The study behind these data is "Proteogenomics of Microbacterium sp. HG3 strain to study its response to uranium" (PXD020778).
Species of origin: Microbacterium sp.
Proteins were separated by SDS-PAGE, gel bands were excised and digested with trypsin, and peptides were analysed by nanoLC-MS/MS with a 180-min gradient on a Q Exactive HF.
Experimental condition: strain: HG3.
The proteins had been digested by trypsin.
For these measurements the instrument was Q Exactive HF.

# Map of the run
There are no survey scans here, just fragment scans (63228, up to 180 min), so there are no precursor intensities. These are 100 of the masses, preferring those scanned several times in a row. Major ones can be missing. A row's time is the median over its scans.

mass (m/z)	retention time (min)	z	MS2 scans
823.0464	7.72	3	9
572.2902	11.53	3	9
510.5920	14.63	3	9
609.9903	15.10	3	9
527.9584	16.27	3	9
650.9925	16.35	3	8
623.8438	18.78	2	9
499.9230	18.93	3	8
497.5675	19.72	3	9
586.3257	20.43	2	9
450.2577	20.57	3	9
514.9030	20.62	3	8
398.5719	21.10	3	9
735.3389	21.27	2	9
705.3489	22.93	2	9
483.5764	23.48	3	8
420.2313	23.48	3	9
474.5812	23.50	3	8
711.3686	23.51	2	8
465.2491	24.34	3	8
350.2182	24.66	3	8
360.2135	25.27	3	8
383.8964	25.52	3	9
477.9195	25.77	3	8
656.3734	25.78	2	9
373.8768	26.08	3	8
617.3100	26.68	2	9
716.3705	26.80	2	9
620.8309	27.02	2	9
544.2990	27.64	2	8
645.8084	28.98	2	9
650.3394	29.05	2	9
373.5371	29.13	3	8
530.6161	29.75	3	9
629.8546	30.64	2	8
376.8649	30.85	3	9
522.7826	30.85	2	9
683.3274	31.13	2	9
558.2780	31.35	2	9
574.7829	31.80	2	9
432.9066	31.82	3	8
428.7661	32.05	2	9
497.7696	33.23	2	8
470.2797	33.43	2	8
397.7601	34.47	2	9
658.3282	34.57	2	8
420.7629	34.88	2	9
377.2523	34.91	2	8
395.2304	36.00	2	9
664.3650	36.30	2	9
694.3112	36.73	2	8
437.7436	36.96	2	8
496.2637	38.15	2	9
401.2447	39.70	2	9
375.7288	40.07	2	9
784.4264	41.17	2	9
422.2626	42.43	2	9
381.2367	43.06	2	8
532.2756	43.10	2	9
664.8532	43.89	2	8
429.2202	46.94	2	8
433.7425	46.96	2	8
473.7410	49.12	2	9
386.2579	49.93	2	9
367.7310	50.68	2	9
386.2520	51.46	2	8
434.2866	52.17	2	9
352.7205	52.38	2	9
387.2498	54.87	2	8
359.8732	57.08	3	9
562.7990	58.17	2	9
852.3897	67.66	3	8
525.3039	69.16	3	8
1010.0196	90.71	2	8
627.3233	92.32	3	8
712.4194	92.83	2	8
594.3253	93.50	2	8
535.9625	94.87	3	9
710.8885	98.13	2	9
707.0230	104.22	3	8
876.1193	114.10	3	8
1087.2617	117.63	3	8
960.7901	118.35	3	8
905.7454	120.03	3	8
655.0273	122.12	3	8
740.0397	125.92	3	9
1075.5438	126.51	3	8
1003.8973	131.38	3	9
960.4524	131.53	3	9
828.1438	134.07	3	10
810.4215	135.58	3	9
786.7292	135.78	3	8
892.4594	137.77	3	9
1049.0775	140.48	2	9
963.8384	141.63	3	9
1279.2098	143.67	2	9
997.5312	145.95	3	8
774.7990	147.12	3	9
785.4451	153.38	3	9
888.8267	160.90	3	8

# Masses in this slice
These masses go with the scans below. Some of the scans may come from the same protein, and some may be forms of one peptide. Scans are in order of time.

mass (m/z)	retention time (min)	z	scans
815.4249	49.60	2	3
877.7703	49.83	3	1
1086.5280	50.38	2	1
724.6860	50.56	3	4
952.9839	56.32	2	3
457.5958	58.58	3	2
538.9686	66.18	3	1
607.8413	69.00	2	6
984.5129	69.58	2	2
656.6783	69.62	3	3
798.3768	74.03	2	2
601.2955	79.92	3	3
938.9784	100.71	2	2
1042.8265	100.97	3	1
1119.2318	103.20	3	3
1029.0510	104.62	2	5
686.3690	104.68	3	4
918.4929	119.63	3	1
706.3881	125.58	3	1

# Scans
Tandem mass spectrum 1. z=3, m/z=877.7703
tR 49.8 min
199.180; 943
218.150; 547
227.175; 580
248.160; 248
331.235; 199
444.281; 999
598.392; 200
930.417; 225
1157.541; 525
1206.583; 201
Leading candidate: LITAYHEGGHALAAAAM(+15.99)NYTDPVTK
Confidence in the match: 0.60
Peak annotations: {"y2": 248.16, "y4": 444.28, "b2": 227.18, "a2": 199.18}

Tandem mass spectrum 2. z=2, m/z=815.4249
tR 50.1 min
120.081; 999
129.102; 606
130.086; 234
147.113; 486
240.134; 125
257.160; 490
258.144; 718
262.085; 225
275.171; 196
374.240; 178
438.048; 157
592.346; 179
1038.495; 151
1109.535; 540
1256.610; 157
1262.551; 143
Leading candidate: M(+15.99)NLDHLQAVAFVQK
Confidence in the match: 0.90
Peak annotations: {"y1": 147.11, "y2": 275.17, "y3": 374.24, "y5": 592.35, "b2": 262.09, "b9": 1038.50, "b10": 1109.54, "b11": 1256.61, "y1-H2O": 129.10, "y1-NH3": 130.09, "y2-H2O": 257.16, "y2-NH3": 258.14, "Imm-F": 120.08}

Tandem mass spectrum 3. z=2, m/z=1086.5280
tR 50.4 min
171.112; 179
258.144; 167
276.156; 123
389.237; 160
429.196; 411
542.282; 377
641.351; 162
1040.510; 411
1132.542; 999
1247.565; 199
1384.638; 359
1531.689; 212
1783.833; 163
Leading candidate: VAEEIVFHDPTTGASNDIEK
Confidence in the match: 0.90
Peak annotations: {"y2": 276.16, "y3": 389.24, "y11": 1132.54, "y12": 1247.57, "y13": 1384.64, "y14": 1531.69, "b2": 171.11, "b4": 429.20, "b5": 542.28, "b6": 641.35, "b9": 1040.51, "b17": 1783.83, "y2-H2O": 258.14}

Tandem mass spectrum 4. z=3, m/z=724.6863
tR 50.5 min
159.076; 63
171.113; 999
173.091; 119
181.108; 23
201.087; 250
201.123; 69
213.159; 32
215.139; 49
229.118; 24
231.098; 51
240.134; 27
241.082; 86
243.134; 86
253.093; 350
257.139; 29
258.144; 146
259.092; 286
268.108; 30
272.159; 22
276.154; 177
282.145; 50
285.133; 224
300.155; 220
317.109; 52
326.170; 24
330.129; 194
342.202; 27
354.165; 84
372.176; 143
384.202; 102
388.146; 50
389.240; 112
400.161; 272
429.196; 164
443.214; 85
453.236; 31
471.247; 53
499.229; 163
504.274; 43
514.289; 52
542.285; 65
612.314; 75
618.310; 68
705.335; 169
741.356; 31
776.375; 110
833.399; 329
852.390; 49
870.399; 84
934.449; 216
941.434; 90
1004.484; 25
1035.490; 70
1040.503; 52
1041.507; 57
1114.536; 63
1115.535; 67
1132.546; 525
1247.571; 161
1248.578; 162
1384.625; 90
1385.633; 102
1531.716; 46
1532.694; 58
The same neutral mass as scan 3, at another charge and at about the same time. The peaks in common include scan 3's b5, b9, y2, y3, y11, y12, y13 and y14.
Leading candidate: VAEEIVFHDPTTGASNDIEK
Confidence in the match: 0.99
Peak annotations: {"y2": 276.15, "y3": 389.24, "y4": 504.27, "y5": 618.31, "y6": 705.34, "y7": 776.38, "y8": 833.40, "y9": 934.45, "y10": 1035.49, "y11": 1132.55, "y12": 1247.57, "y13": 1384.63, "y14": 1531.72, "b2": 171.11, "b3": 300.16, "b4": 429.20, "b5": 542.29, "b9": 1040.50, "y2-H2O": 258.14, "y11-H2O": 1114.54, "y11-NH3": 1115.54, "b3-H2O": 282.15, "b19-H2O²⁺": 1004.48, "a3": 272.16, "a5": 514.29, "int(TG)": 159.08, "int(AE-CO)": 173.09, "int(AE)": 201.09, "int(DI-CO)": 201.12, "int(IV)": 213.16, "int(EI-CO)": 215.14, "int(DI)": 229.12, "int(EE-CO)": 231.10, "int(EE-H2O)": 241.08, "int(EI)": 243.13, "int(HD)": 253.09, "int(FH-CO)": 257.14, "int(EE)": 259.09, "int(FH)": 285.13, "int(SND)": 317.11, "int(AEE)": 330.13, "int(EIV)": 342.20, "int(EEI-H2O)": 354.17, "int(EEI)": 372.18, "int(VFH)": 384.20, "int(ASND)": 388.15, "int(FHD)": 400.16, "int(AEEI)": 443.21, "int(EEIV)": 471.25, "int(VFHD)": 499.23, "b9 13C": 1041.51, "y12 13C": 1248.58, "y13 13C": 1385.63}

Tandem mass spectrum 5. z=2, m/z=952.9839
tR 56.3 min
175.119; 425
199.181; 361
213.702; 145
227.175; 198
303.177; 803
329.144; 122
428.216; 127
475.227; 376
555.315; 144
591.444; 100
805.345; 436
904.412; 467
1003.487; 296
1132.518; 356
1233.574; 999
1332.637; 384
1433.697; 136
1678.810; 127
Leading candidate: LLSGTTVTEVVNTDGDQR
Confidence in the match: 0.99
Peak annotations: {"y1": 175.12, "y2": 303.18, "y4": 475.23, "y7": 805.35, "y8": 904.41, "y9": 1003.49, "y10": 1132.52, "y11": 1233.57, "y12": 1332.64, "y13": 1433.70, "y16": 1678.81, "b2": 227.18, "b6-H2O": 555.32, "a2": 199.18}

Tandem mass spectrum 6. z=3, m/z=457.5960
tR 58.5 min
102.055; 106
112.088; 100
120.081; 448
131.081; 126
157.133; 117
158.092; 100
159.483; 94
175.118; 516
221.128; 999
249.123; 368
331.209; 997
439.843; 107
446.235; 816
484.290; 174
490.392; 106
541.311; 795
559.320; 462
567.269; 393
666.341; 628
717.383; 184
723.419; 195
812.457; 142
Leading candidate: RLVDGLSALDGVR
Confidence in the match: 0.75
Could also be: RLVDGLSAIDGVR - 0.25
Peak annotations (first sequence): {"y1": 175.12, "y3": 331.21, "y4": 446.24, "y5": 559.32, "y7": 717.38, "b4": 484.29, "b5": 541.31, "b8": 812.46, "y1-NH3": 158.09, "b7-H2O": 723.42, "Imm-R-NH3": 112.09}

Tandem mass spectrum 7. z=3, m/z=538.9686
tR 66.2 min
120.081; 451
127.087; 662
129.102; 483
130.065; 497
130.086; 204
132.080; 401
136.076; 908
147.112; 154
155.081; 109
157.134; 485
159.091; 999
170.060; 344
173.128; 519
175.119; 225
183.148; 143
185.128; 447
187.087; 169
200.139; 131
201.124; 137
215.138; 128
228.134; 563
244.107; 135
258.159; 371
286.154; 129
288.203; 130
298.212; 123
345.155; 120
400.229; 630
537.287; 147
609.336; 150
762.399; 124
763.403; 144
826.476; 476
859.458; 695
Leading candidate: WGTLLALPGPAHPAGR picked at isotope +1
Confidence in the match: 0.90
Peak annotations: {"y1": 175.12, "y4": 400.23, "y5": 537.29, "y8": 762.40, "y9": 859.46, "b2": 244.11, "b3": 345.16, "int(LLA)": 298.21, "Imm-W": 159.09, "y8 13C": 763.40}

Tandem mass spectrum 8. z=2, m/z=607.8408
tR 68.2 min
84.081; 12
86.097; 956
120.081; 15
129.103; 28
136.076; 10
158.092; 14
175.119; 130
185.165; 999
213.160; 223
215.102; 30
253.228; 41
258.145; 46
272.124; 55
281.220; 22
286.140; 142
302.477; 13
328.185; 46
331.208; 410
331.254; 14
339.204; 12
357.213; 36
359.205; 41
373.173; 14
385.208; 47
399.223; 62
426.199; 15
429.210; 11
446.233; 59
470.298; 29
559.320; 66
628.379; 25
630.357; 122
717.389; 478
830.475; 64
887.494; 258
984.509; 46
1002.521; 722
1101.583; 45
Leading candidate: LVDGLSALDGVR
Confidence in the match: 0.75
Could also be: LVDGLSAIDGVR - 0.25
Peak annotations (first sequence): {"y1": 175.12, "y3": 331.21, "y4": 446.23, "y5": 559.32, "y6": 630.36, "y7": 717.39, "y8": 830.48, "y9": 887.49, "y10": 1002.52, "y11": 1101.58, "b2": 213.16, "b3": 328.19, "b4": 385.21, "y1-NH3": 158.09, "y4-NH3": 429.21, "y10-H2O": 984.51, "a2": 185.17, "a4": 357.21, "int(VD)": 215.10, "int(GLS)": 258.15, "int(VDG)": 272.12, "int(DGL)": 286.14, "int(DGLS)": 373.17, "Imm-L/I": 86.10}

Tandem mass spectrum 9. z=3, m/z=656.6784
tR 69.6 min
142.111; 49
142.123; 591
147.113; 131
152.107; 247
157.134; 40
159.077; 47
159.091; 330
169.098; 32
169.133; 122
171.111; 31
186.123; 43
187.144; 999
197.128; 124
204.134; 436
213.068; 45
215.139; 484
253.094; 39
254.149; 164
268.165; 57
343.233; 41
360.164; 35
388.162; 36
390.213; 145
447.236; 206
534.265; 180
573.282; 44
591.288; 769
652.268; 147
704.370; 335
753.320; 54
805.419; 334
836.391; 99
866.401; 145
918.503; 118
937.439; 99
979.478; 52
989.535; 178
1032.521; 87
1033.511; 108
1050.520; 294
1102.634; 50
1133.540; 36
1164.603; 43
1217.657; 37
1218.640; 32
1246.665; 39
Leading candidate: LTGVENHDIALTLGSGWGK
Confidence in the match: 0.99
Peak annotations: {"y1": 147.11, "y2": 204.13, "y3": 390.21, "y4": 447.24, "y5": 534.27, "y6": 591.29, "y7": 704.37, "y8": 805.42, "y9": 918.50, "y10": 989.54, "y11": 1102.63, "y12": 1217.66, "b2": 215.14, "b8": 866.40, "b9": 979.48, "b10": 1050.52, "y2-H2O": 186.12, "y6-H2O": 573.28, "b2-H2O": 197.13, "b3-H2O": 254.15, "b10-H2O": 1032.52, "a2": 187.14, "int(TG)": 159.08, "int(LG)": 171.11, "int(HD)": 253.09, "int(GSGW)": 388.16, "Imm-W": 159.09}

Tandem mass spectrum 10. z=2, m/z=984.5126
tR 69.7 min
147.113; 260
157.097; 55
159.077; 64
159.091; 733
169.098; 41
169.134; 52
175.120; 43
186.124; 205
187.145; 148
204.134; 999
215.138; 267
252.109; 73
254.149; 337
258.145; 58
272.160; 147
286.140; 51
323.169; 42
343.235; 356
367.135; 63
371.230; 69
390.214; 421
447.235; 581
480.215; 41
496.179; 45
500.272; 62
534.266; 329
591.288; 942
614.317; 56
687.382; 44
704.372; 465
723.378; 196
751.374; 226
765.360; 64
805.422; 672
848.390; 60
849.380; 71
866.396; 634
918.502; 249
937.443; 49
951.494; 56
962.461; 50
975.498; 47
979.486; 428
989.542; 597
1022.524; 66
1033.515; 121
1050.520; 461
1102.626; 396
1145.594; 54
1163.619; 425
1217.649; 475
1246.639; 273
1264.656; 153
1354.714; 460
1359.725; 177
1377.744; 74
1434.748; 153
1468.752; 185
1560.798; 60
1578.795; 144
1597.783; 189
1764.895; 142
Same neutral mass as scan 9, at another charge and at about the same time. The peaks in common include that scan's y5, y6, y7, y8, y9, y10, y11 and y12.
Leading candidate: LTGVENHDIALTLGSGWGK
Confidence in the match: 0.99
Peak annotations: {"y1": 147.11, "y2": 204.13, "y3": 390.21, "y4": 447.24, "y5": 534.27, "y6": 591.29, "y7": 704.37, "y8": 805.42, "y9": 918.50, "y10": 989.54, "y11": 1102.63, "y12": 1217.65, "y13": 1354.71, "y14": 1468.75, "y15": 1597.78, "b2": 215.14, "b3": 272.16, "b4": 371.23, "b5": 500.27, "b6": 614.32, "b7": 751.37, "b8": 866.40, "b9": 979.49, "b10": 1050.52, "b11": 1163.62, "b12": 1264.66, "b13": 1377.74, "b14": 1434.75, "b16": 1578.80, "b17": 1764.90, "y2-H2O": 186.12, "b3-H2O": 254.15, "b8-H2O": 848.39, "b8-NH3": 849.38, "b9-NH3": 962.46, "b11-H2O": 1145.59, "b12-H2O": 1246.64, "b13-H2O": 1359.73, "b16-H2O": 1560.80, "a2": 187.15, "a4": 343.24, "a7": 723.38, "a9": 951.49, "a10": 1022.52, "precursor-H2O²⁺": 975.50, "int(GV)": 157.10, "int(TG)": 159.08, "int(NH)": 252.11, "int(TGV)": 258.15, "int(GVE)": 286.14, "int(NHD)": 367.14, "int(ENHD)": 496.18, "Imm-W": 159.09}

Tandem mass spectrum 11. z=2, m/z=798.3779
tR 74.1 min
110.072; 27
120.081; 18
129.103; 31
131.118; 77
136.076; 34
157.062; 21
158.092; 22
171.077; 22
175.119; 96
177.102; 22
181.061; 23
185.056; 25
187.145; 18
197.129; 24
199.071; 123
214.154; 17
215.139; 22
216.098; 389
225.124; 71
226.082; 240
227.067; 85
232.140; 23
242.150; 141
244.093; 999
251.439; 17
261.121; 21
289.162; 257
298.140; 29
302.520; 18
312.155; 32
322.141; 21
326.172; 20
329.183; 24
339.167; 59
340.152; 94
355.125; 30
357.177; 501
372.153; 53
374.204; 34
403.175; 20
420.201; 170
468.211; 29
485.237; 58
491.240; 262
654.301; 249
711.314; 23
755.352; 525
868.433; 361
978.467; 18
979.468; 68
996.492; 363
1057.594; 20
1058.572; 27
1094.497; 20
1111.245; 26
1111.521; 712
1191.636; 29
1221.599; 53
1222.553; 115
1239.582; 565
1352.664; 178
Leading candidate: NELQDQLTYAMGGR
Confidence in the match: 0.99
Peak annotations: {"y1": 175.12, "y2": 232.14, "y3": 289.16, "y4": 420.20, "y5": 491.24, "y6": 654.30, "y7": 755.35, "y8": 868.43, "y9": 996.49, "y10": 1111.52, "y11": 1239.58, "y12": 1352.66, "b2": 244.09, "b3": 357.18, "b4": 485.24, "y1-NH3": 158.09, "y4-NH3": 403.18, "y9-NH3": 979.47, "y10-NH3": 1094.50, "y11-NH3": 1222.55, "b2-H2O": 226.08, "b2-NH3": 227.07, "b3-H2O": 339.17, "b3-NH3": 340.15, "b4-NH3": 468.21, "a2": 216.10, "a3": 329.18, "int(LT-CO)": 187.15, "int(LT-H2O)": 197.13, "int(LQ-CO)": 214.15, "int(LT)": 215.14, "int(LQ)": 242.15, "int(QDQ)": 372.15, "Imm-Y": 136.08}

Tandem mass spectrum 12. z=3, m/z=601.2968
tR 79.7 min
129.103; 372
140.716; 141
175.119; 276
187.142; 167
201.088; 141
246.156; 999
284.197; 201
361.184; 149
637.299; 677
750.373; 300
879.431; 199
Leading candidate: GAHTLAAEATELFEDAR
Confidence in the match: 0.90
Peak annotations: {"y1": 175.12, "y2": 246.16, "y3": 361.18, "y5": 637.30, "y6": 750.37, "y7": 879.43, "int(AE)": 201.09}

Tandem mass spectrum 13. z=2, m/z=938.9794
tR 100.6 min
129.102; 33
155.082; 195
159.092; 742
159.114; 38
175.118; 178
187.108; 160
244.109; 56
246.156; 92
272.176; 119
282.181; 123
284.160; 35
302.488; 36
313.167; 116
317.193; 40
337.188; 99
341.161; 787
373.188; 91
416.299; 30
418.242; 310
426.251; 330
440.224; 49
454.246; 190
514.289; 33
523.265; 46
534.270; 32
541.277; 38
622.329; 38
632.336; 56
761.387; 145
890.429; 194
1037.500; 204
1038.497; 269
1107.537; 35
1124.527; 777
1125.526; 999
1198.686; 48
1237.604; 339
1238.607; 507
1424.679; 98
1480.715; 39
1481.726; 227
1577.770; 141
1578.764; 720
Leading candidate: VSIPGWISFEQVDTAAR picked at isotope +1
Confidence in the match: 0.40
Peak annotations: {"y1": 175.12, "y2": 246.16, "y3": 317.19, "y4": 418.24, "y6": 632.34, "b2": 187.11, "b3-H2O": 282.18, "b6-H2O": 622.33, "a2": 159.11, "int(PGW)": 341.16, "int(IPGW)": 454.25, "int(WISF)": 534.27, "int(PGWIS)": 541.28, "Imm-W": 159.09}

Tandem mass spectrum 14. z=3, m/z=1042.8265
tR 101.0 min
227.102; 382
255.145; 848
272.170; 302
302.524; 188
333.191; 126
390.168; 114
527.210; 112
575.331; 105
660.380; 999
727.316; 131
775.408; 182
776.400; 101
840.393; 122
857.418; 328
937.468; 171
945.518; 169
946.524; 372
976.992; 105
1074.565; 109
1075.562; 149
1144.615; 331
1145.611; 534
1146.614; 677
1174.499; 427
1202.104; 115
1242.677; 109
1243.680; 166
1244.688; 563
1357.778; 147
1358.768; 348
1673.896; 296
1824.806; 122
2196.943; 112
Leading candidate: SDDPEYPRVDTYGSLEELERDFGALPR
Confidence in the match: 0.60
Peak annotations: {"y2": 272.17, "y6": 660.38, "y7": 775.41, "y17²⁺": 976.99, "b10": 1174.50, "b16": 1824.81, "y2-NH3": 255.15, "y21-NH3²⁺": 1202.10, "int(PEY)": 390.17}

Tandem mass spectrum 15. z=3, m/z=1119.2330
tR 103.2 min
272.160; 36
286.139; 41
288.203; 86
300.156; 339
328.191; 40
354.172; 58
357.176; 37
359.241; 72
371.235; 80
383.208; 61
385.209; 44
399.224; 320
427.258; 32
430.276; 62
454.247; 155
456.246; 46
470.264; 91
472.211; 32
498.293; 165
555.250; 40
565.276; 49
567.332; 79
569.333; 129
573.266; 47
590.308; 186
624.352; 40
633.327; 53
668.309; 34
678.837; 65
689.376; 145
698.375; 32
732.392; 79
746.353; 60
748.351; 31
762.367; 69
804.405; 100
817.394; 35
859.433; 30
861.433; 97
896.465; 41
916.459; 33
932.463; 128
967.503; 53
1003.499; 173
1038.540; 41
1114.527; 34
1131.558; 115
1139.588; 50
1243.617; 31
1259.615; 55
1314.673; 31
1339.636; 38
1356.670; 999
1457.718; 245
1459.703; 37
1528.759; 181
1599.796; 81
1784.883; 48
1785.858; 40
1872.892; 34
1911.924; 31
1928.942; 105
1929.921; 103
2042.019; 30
Leading candidate: ADIVVAYEPVWAIGSGQAATPQQAQDVC(+57.02)AALR
Confidence in the match: 0.99
Peak annotations: {"y2": 288.20, "y3": 359.24, "y4": 430.28, "y5": 590.31, "y6": 689.38, "y7": 804.41, "y8": 932.46, "y9": 1003.50, "y10": 1131.56, "y11": 1259.62, "y12": 1356.67, "y12²⁺": 678.84, "y13": 1457.72, "y14": 1528.76, "y15": 1599.80, "y17": 1784.88, "y19": 1928.94, "y20": 2042.02, "b3": 300.16, "b4": 399.22, "b5": 498.29, "b6": 569.33, "b7": 732.39, "b8": 861.43, "b12": 1314.67, "y10-NH3": 1114.53, "y12-NH3": 1339.64, "a3": 272.16, "int(PVW)": 383.21, "int(DIVV)": 427.26, "int(PVWA)": 454.25, "int(PVWAI)": 567.33, "int(PVWAIG)": 624.35}

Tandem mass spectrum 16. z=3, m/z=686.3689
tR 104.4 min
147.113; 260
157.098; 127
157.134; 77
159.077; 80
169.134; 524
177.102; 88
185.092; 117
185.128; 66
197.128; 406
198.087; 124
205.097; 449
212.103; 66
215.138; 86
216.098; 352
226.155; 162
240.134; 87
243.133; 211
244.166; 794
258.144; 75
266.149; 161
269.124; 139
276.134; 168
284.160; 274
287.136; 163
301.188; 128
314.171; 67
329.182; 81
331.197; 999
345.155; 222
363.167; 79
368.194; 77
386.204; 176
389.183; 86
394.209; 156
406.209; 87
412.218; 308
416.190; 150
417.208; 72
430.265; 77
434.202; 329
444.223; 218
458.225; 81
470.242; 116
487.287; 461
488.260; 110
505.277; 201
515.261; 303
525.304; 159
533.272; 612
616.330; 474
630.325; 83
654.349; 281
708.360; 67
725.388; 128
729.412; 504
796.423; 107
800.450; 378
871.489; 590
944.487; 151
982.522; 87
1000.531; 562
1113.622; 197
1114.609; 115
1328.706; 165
Leading candidate: FGASAVPVSQLEAALEGVSPK
Confidence in the match: 0.99
Peak annotations: {"y1": 147.11, "y2": 244.17, "y3": 331.20, "y4": 430.27, "y5": 487.29, "y6": 616.33, "y7": 729.41, "y8": 800.45, "y9": 871.49, "y10": 1000.53, "y11": 1113.62, "b2": 205.10, "b3": 276.13, "b4": 363.17, "b5": 434.20, "b6": 533.27, "b7": 630.33, "b10": 944.49, "y2-H2O": 226.16, "y3-NH3": 314.17, "y3-H2O²⁺": 157.10, "y10-H2O": 982.52, "b4-H2O": 345.16, "b5-H2O": 416.19, "b6-H2O": 515.26, "a2": 177.10, "a5": 406.21, "a6": 505.28, "int(AL-CO)": 157.13, "int(AS)": 159.08, "int(VP-CO)": 169.13, "int(SP)": 185.09, "int(AL)": 185.13, "int(VP)": 197.13, "int(SQ-H2O)": 198.09, "int(LE-CO)": 215.14, "int(SQ)": 216.10, "int(SAV-H2O)": 240.13, "int(LE)": 243.13, "int(SAV)": 258.14, "int(PVS-H2O)": 266.15, "int(PVS)": 284.16, "int(GASA)": 287.14, "int(SQL)": 329.18, "int(PVSQ)": 412.22, "int(SQLE)": 458.23, "int(PVSQL)": 525.30, "int(PVSQLE)": 654.35}

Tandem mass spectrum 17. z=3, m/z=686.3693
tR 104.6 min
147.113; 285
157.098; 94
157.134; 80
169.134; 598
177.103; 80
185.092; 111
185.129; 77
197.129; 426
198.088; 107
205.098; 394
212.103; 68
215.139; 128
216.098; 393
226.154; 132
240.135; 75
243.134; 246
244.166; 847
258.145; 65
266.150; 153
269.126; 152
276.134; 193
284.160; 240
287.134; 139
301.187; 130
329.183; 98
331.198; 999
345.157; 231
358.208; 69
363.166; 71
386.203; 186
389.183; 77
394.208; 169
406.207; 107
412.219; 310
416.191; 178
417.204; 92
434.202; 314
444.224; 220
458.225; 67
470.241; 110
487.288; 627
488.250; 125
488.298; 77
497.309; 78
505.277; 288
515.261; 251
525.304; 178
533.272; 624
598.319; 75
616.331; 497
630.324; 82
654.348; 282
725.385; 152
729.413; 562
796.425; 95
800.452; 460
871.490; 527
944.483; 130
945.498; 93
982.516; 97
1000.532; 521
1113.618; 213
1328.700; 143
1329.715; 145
Same precursor as scan 16 and at about the same time. Shared peaks include scan 16's y3, y5, y6, y7, y8, y9, y10 and y11.
Leading candidate: FGASAVPVSQLEAALEGVSPK
Confidence in the match: 0.99
Peak annotations: {"y1": 147.11, "y2": 244.17, "y3": 331.20, "y5": 487.29, "y6": 616.33, "y7": 729.41, "y8": 800.45, "y9": 871.49, "y10": 1000.53, "y11": 1113.62, "b2": 205.10, "b3": 276.13, "b4": 363.17, "b5": 434.20, "b6": 533.27, "b7": 630.32, "b10": 944.48, "y2-H2O": 226.15, "y3-H2O²⁺": 157.10, "y6-H2O": 598.32, "y10-H2O": 982.52, "b4-H2O": 345.16, "b5-H2O": 416.19, "b6-H2O": 515.26, "a2": 177.10, "a5": 406.21, "a6": 505.28, "int(AL-CO)": 157.13, "int(VP-CO)": 169.13, "int(SP)": 185.09, "int(AL)": 185.13, "int(VP)": 197.13, "int(SQ-H2O)": 198.09, "int(LE-CO)": 215.14, "int(SQ)": 216.10, "int(SAV-H2O)": 240.14, "int(LE)": 243.13, "int(SAV)": 258.15, "int(PVS-H2O)": 266.15, "int(PVS)": 284.16, "int(GASA)": 287.13, "int(SQL)": 329.18, "int(PVSQ)": 412.22, "int(SQLE)": 458.23, "int(PVSQL)": 525.30, "int(PVSQLE)": 654.35}

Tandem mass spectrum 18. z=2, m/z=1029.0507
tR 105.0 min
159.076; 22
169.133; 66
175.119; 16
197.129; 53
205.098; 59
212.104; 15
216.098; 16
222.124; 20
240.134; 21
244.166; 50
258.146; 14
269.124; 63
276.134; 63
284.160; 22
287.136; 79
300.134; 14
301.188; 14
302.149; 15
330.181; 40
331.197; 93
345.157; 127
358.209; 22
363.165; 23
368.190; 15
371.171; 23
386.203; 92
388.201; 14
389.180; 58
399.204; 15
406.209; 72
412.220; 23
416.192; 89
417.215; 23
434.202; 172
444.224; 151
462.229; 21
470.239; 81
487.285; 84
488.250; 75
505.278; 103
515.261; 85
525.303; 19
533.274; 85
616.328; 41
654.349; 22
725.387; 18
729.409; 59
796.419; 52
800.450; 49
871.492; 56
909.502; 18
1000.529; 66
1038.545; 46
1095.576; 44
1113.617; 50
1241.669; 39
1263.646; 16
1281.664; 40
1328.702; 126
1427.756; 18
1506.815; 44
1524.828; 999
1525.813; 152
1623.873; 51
Same neutral mass as scan 17, at another charge and at about the same time. Shared peaks include scan 17's y3, y5, y6, y7, y8, y9, y10 and y11.
Leading candidate: FGASAVPVSQLEAALEGVSPK
Confidence in the match: 0.99
Peak annotations: {"y2": 244.17, "y3": 331.20, "y5": 487.29, "y6": 616.33, "y7": 729.41, "y8": 800.45, "y9": 871.49, "y10": 1000.53, "y11": 1113.62, "y12": 1241.67, "y14": 1427.76, "y15": 1524.83, "y16": 1623.87, "b2": 205.10, "b3": 276.13, "b4": 363.17, "b5": 434.20, "b6": 533.27, "b14": 1328.70, "y15-H2O": 1506.82, "b4-H2O": 345.16, "b5-H2O": 416.19, "b6-H2O": 515.26, "a5": 406.21, "a6": 505.28, "int(AS)": 159.08, "int(VP-CO)": 169.13, "int(VP)": 197.13, "int(SQ)": 216.10, "int(SAV-H2O)": 240.13, "int(SAV)": 258.15, "int(PVS)": 284.16, "int(GASA)": 287.14, "int(PVSQ)": 412.22, "int(PVSQL)": 525.30, "int(PVSQLE)": 654.35}

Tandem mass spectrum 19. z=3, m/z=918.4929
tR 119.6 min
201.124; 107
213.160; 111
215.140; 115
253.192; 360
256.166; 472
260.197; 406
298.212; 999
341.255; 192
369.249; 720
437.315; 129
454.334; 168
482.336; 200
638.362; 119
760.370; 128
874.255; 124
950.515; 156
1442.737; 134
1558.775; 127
Leading candidate: LALALLEEETLDHNQIAEIFTEIK
Confidence in the match: 0.90
Peak annotations: {"y2": 260.20, "y8": 950.52, "b3": 298.21, "b4": 369.25, "b5": 482.34, "a4": 341.26, "int(TL)": 215.14, "int(ALA)": 256.17}

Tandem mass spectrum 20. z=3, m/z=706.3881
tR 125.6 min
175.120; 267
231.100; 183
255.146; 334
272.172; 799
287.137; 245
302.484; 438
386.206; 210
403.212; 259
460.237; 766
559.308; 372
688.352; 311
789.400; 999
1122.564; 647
Leading candidate: VSQAIALAAAVGYLTEVGMPR
Confidence in the match: 0.90
Peak annotations: {"y1": 175.12, "y2": 272.17, "y3": 403.21, "y4": 460.24, "y5": 559.31, "y6": 688.35, "y7": 789.40, "y10": 1122.56, "b4": 386.21, "y2-NH3": 255.15, "int(TE)": 231.10, "int(SQA)": 287.14}

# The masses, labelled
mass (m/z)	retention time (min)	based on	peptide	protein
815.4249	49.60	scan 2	M(+15.99)NLDHLQAVAFVQK	tpiA
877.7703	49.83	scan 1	LITAYHEGGHALAAAAM(+15.99)NYTDPVTK (uncertain)	ftsH, if the peptide is right
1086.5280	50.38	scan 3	VAEEIVFHDPTTGASNDIEK	ftsH
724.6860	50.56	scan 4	VAEEIVFHDPTTGASNDIEK	ftsH
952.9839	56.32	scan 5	LLSGTTVTEVVNTDGDQR	ftsH
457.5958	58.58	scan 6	RLVDGLSALDGVR (I or L uncertain)	Cysteine desulfurase (A0AAJ5VCG9)
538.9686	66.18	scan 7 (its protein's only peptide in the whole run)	WGTLLALPGPAHPAGR picked at isotope +1	PucR family transcriptional regulator (A0A4Y4B1X8) (rests on one peptide)
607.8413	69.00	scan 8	LVDGLSALDGVR (I or L uncertain)	Cysteine desulfurase (A0AAJ5VCG9)
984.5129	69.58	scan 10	LTGVENHDIALTLGSGWGK	-
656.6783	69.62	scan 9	LTGVENHDIALTLGSGWGK	-
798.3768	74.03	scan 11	NELQDQLTYAMGGR	ftsH
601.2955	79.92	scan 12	GAHTLAAEATELFEDAR	Cysteine desulfurase (A0AAJ5VCG9)
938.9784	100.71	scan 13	VSIPGWISFEQVDTAAR picked at isotope +1 (only a guess)	HU family DNA-binding protein (A0ACD4B633), if the peptide is right
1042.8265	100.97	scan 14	SDDPEYPRVDTYGSLEELERDFGALPR (uncertain)	-
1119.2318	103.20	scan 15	ADIVVAYEPVWAIGSGQAATPQQAQDVC(+57.02)AALR	tpiA
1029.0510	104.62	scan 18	FGASAVPVSQLEAALEGVSPK	tpiA
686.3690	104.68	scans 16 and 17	FGASAVPVSQLEAALEGVSPK	tpiA
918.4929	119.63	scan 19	LALALLEEETLDHNQIAEIFTEIK	ftsH
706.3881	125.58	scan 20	VSQAIALAAAVGYLTEVGMPR	Cysteine desulfurase (A0AAJ5VCG9)

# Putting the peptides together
- Scans 2, 15, 16, 17 and 18: 3 peptides of Triosephosphate isomerase (tpiA, A0AAJ5VDT3, Microbacterium maritypicum). These scans cover residues 16-29 and 147-199 of its 263 residues.
- Scans 3, 4, 5, 11 and 19: 4 peptides of ATP-dependent zinc metalloprotease FtsH (ftsH, A0ACD4B7K3, Microbacterium maritypicum). These scans cover residues 45-62, 472-505 and 584-607 of its 666 residues. Scan 1 may belong here too.
- Scans 6, 8, 12 and 20: 4 peptides of Cysteine desulfurase (PWF71_03340, A0AAJ5VCG9, Microbacterium maritypicum). These scans cover residues 70-86, 304-324 and 335-347 of its 435 residues.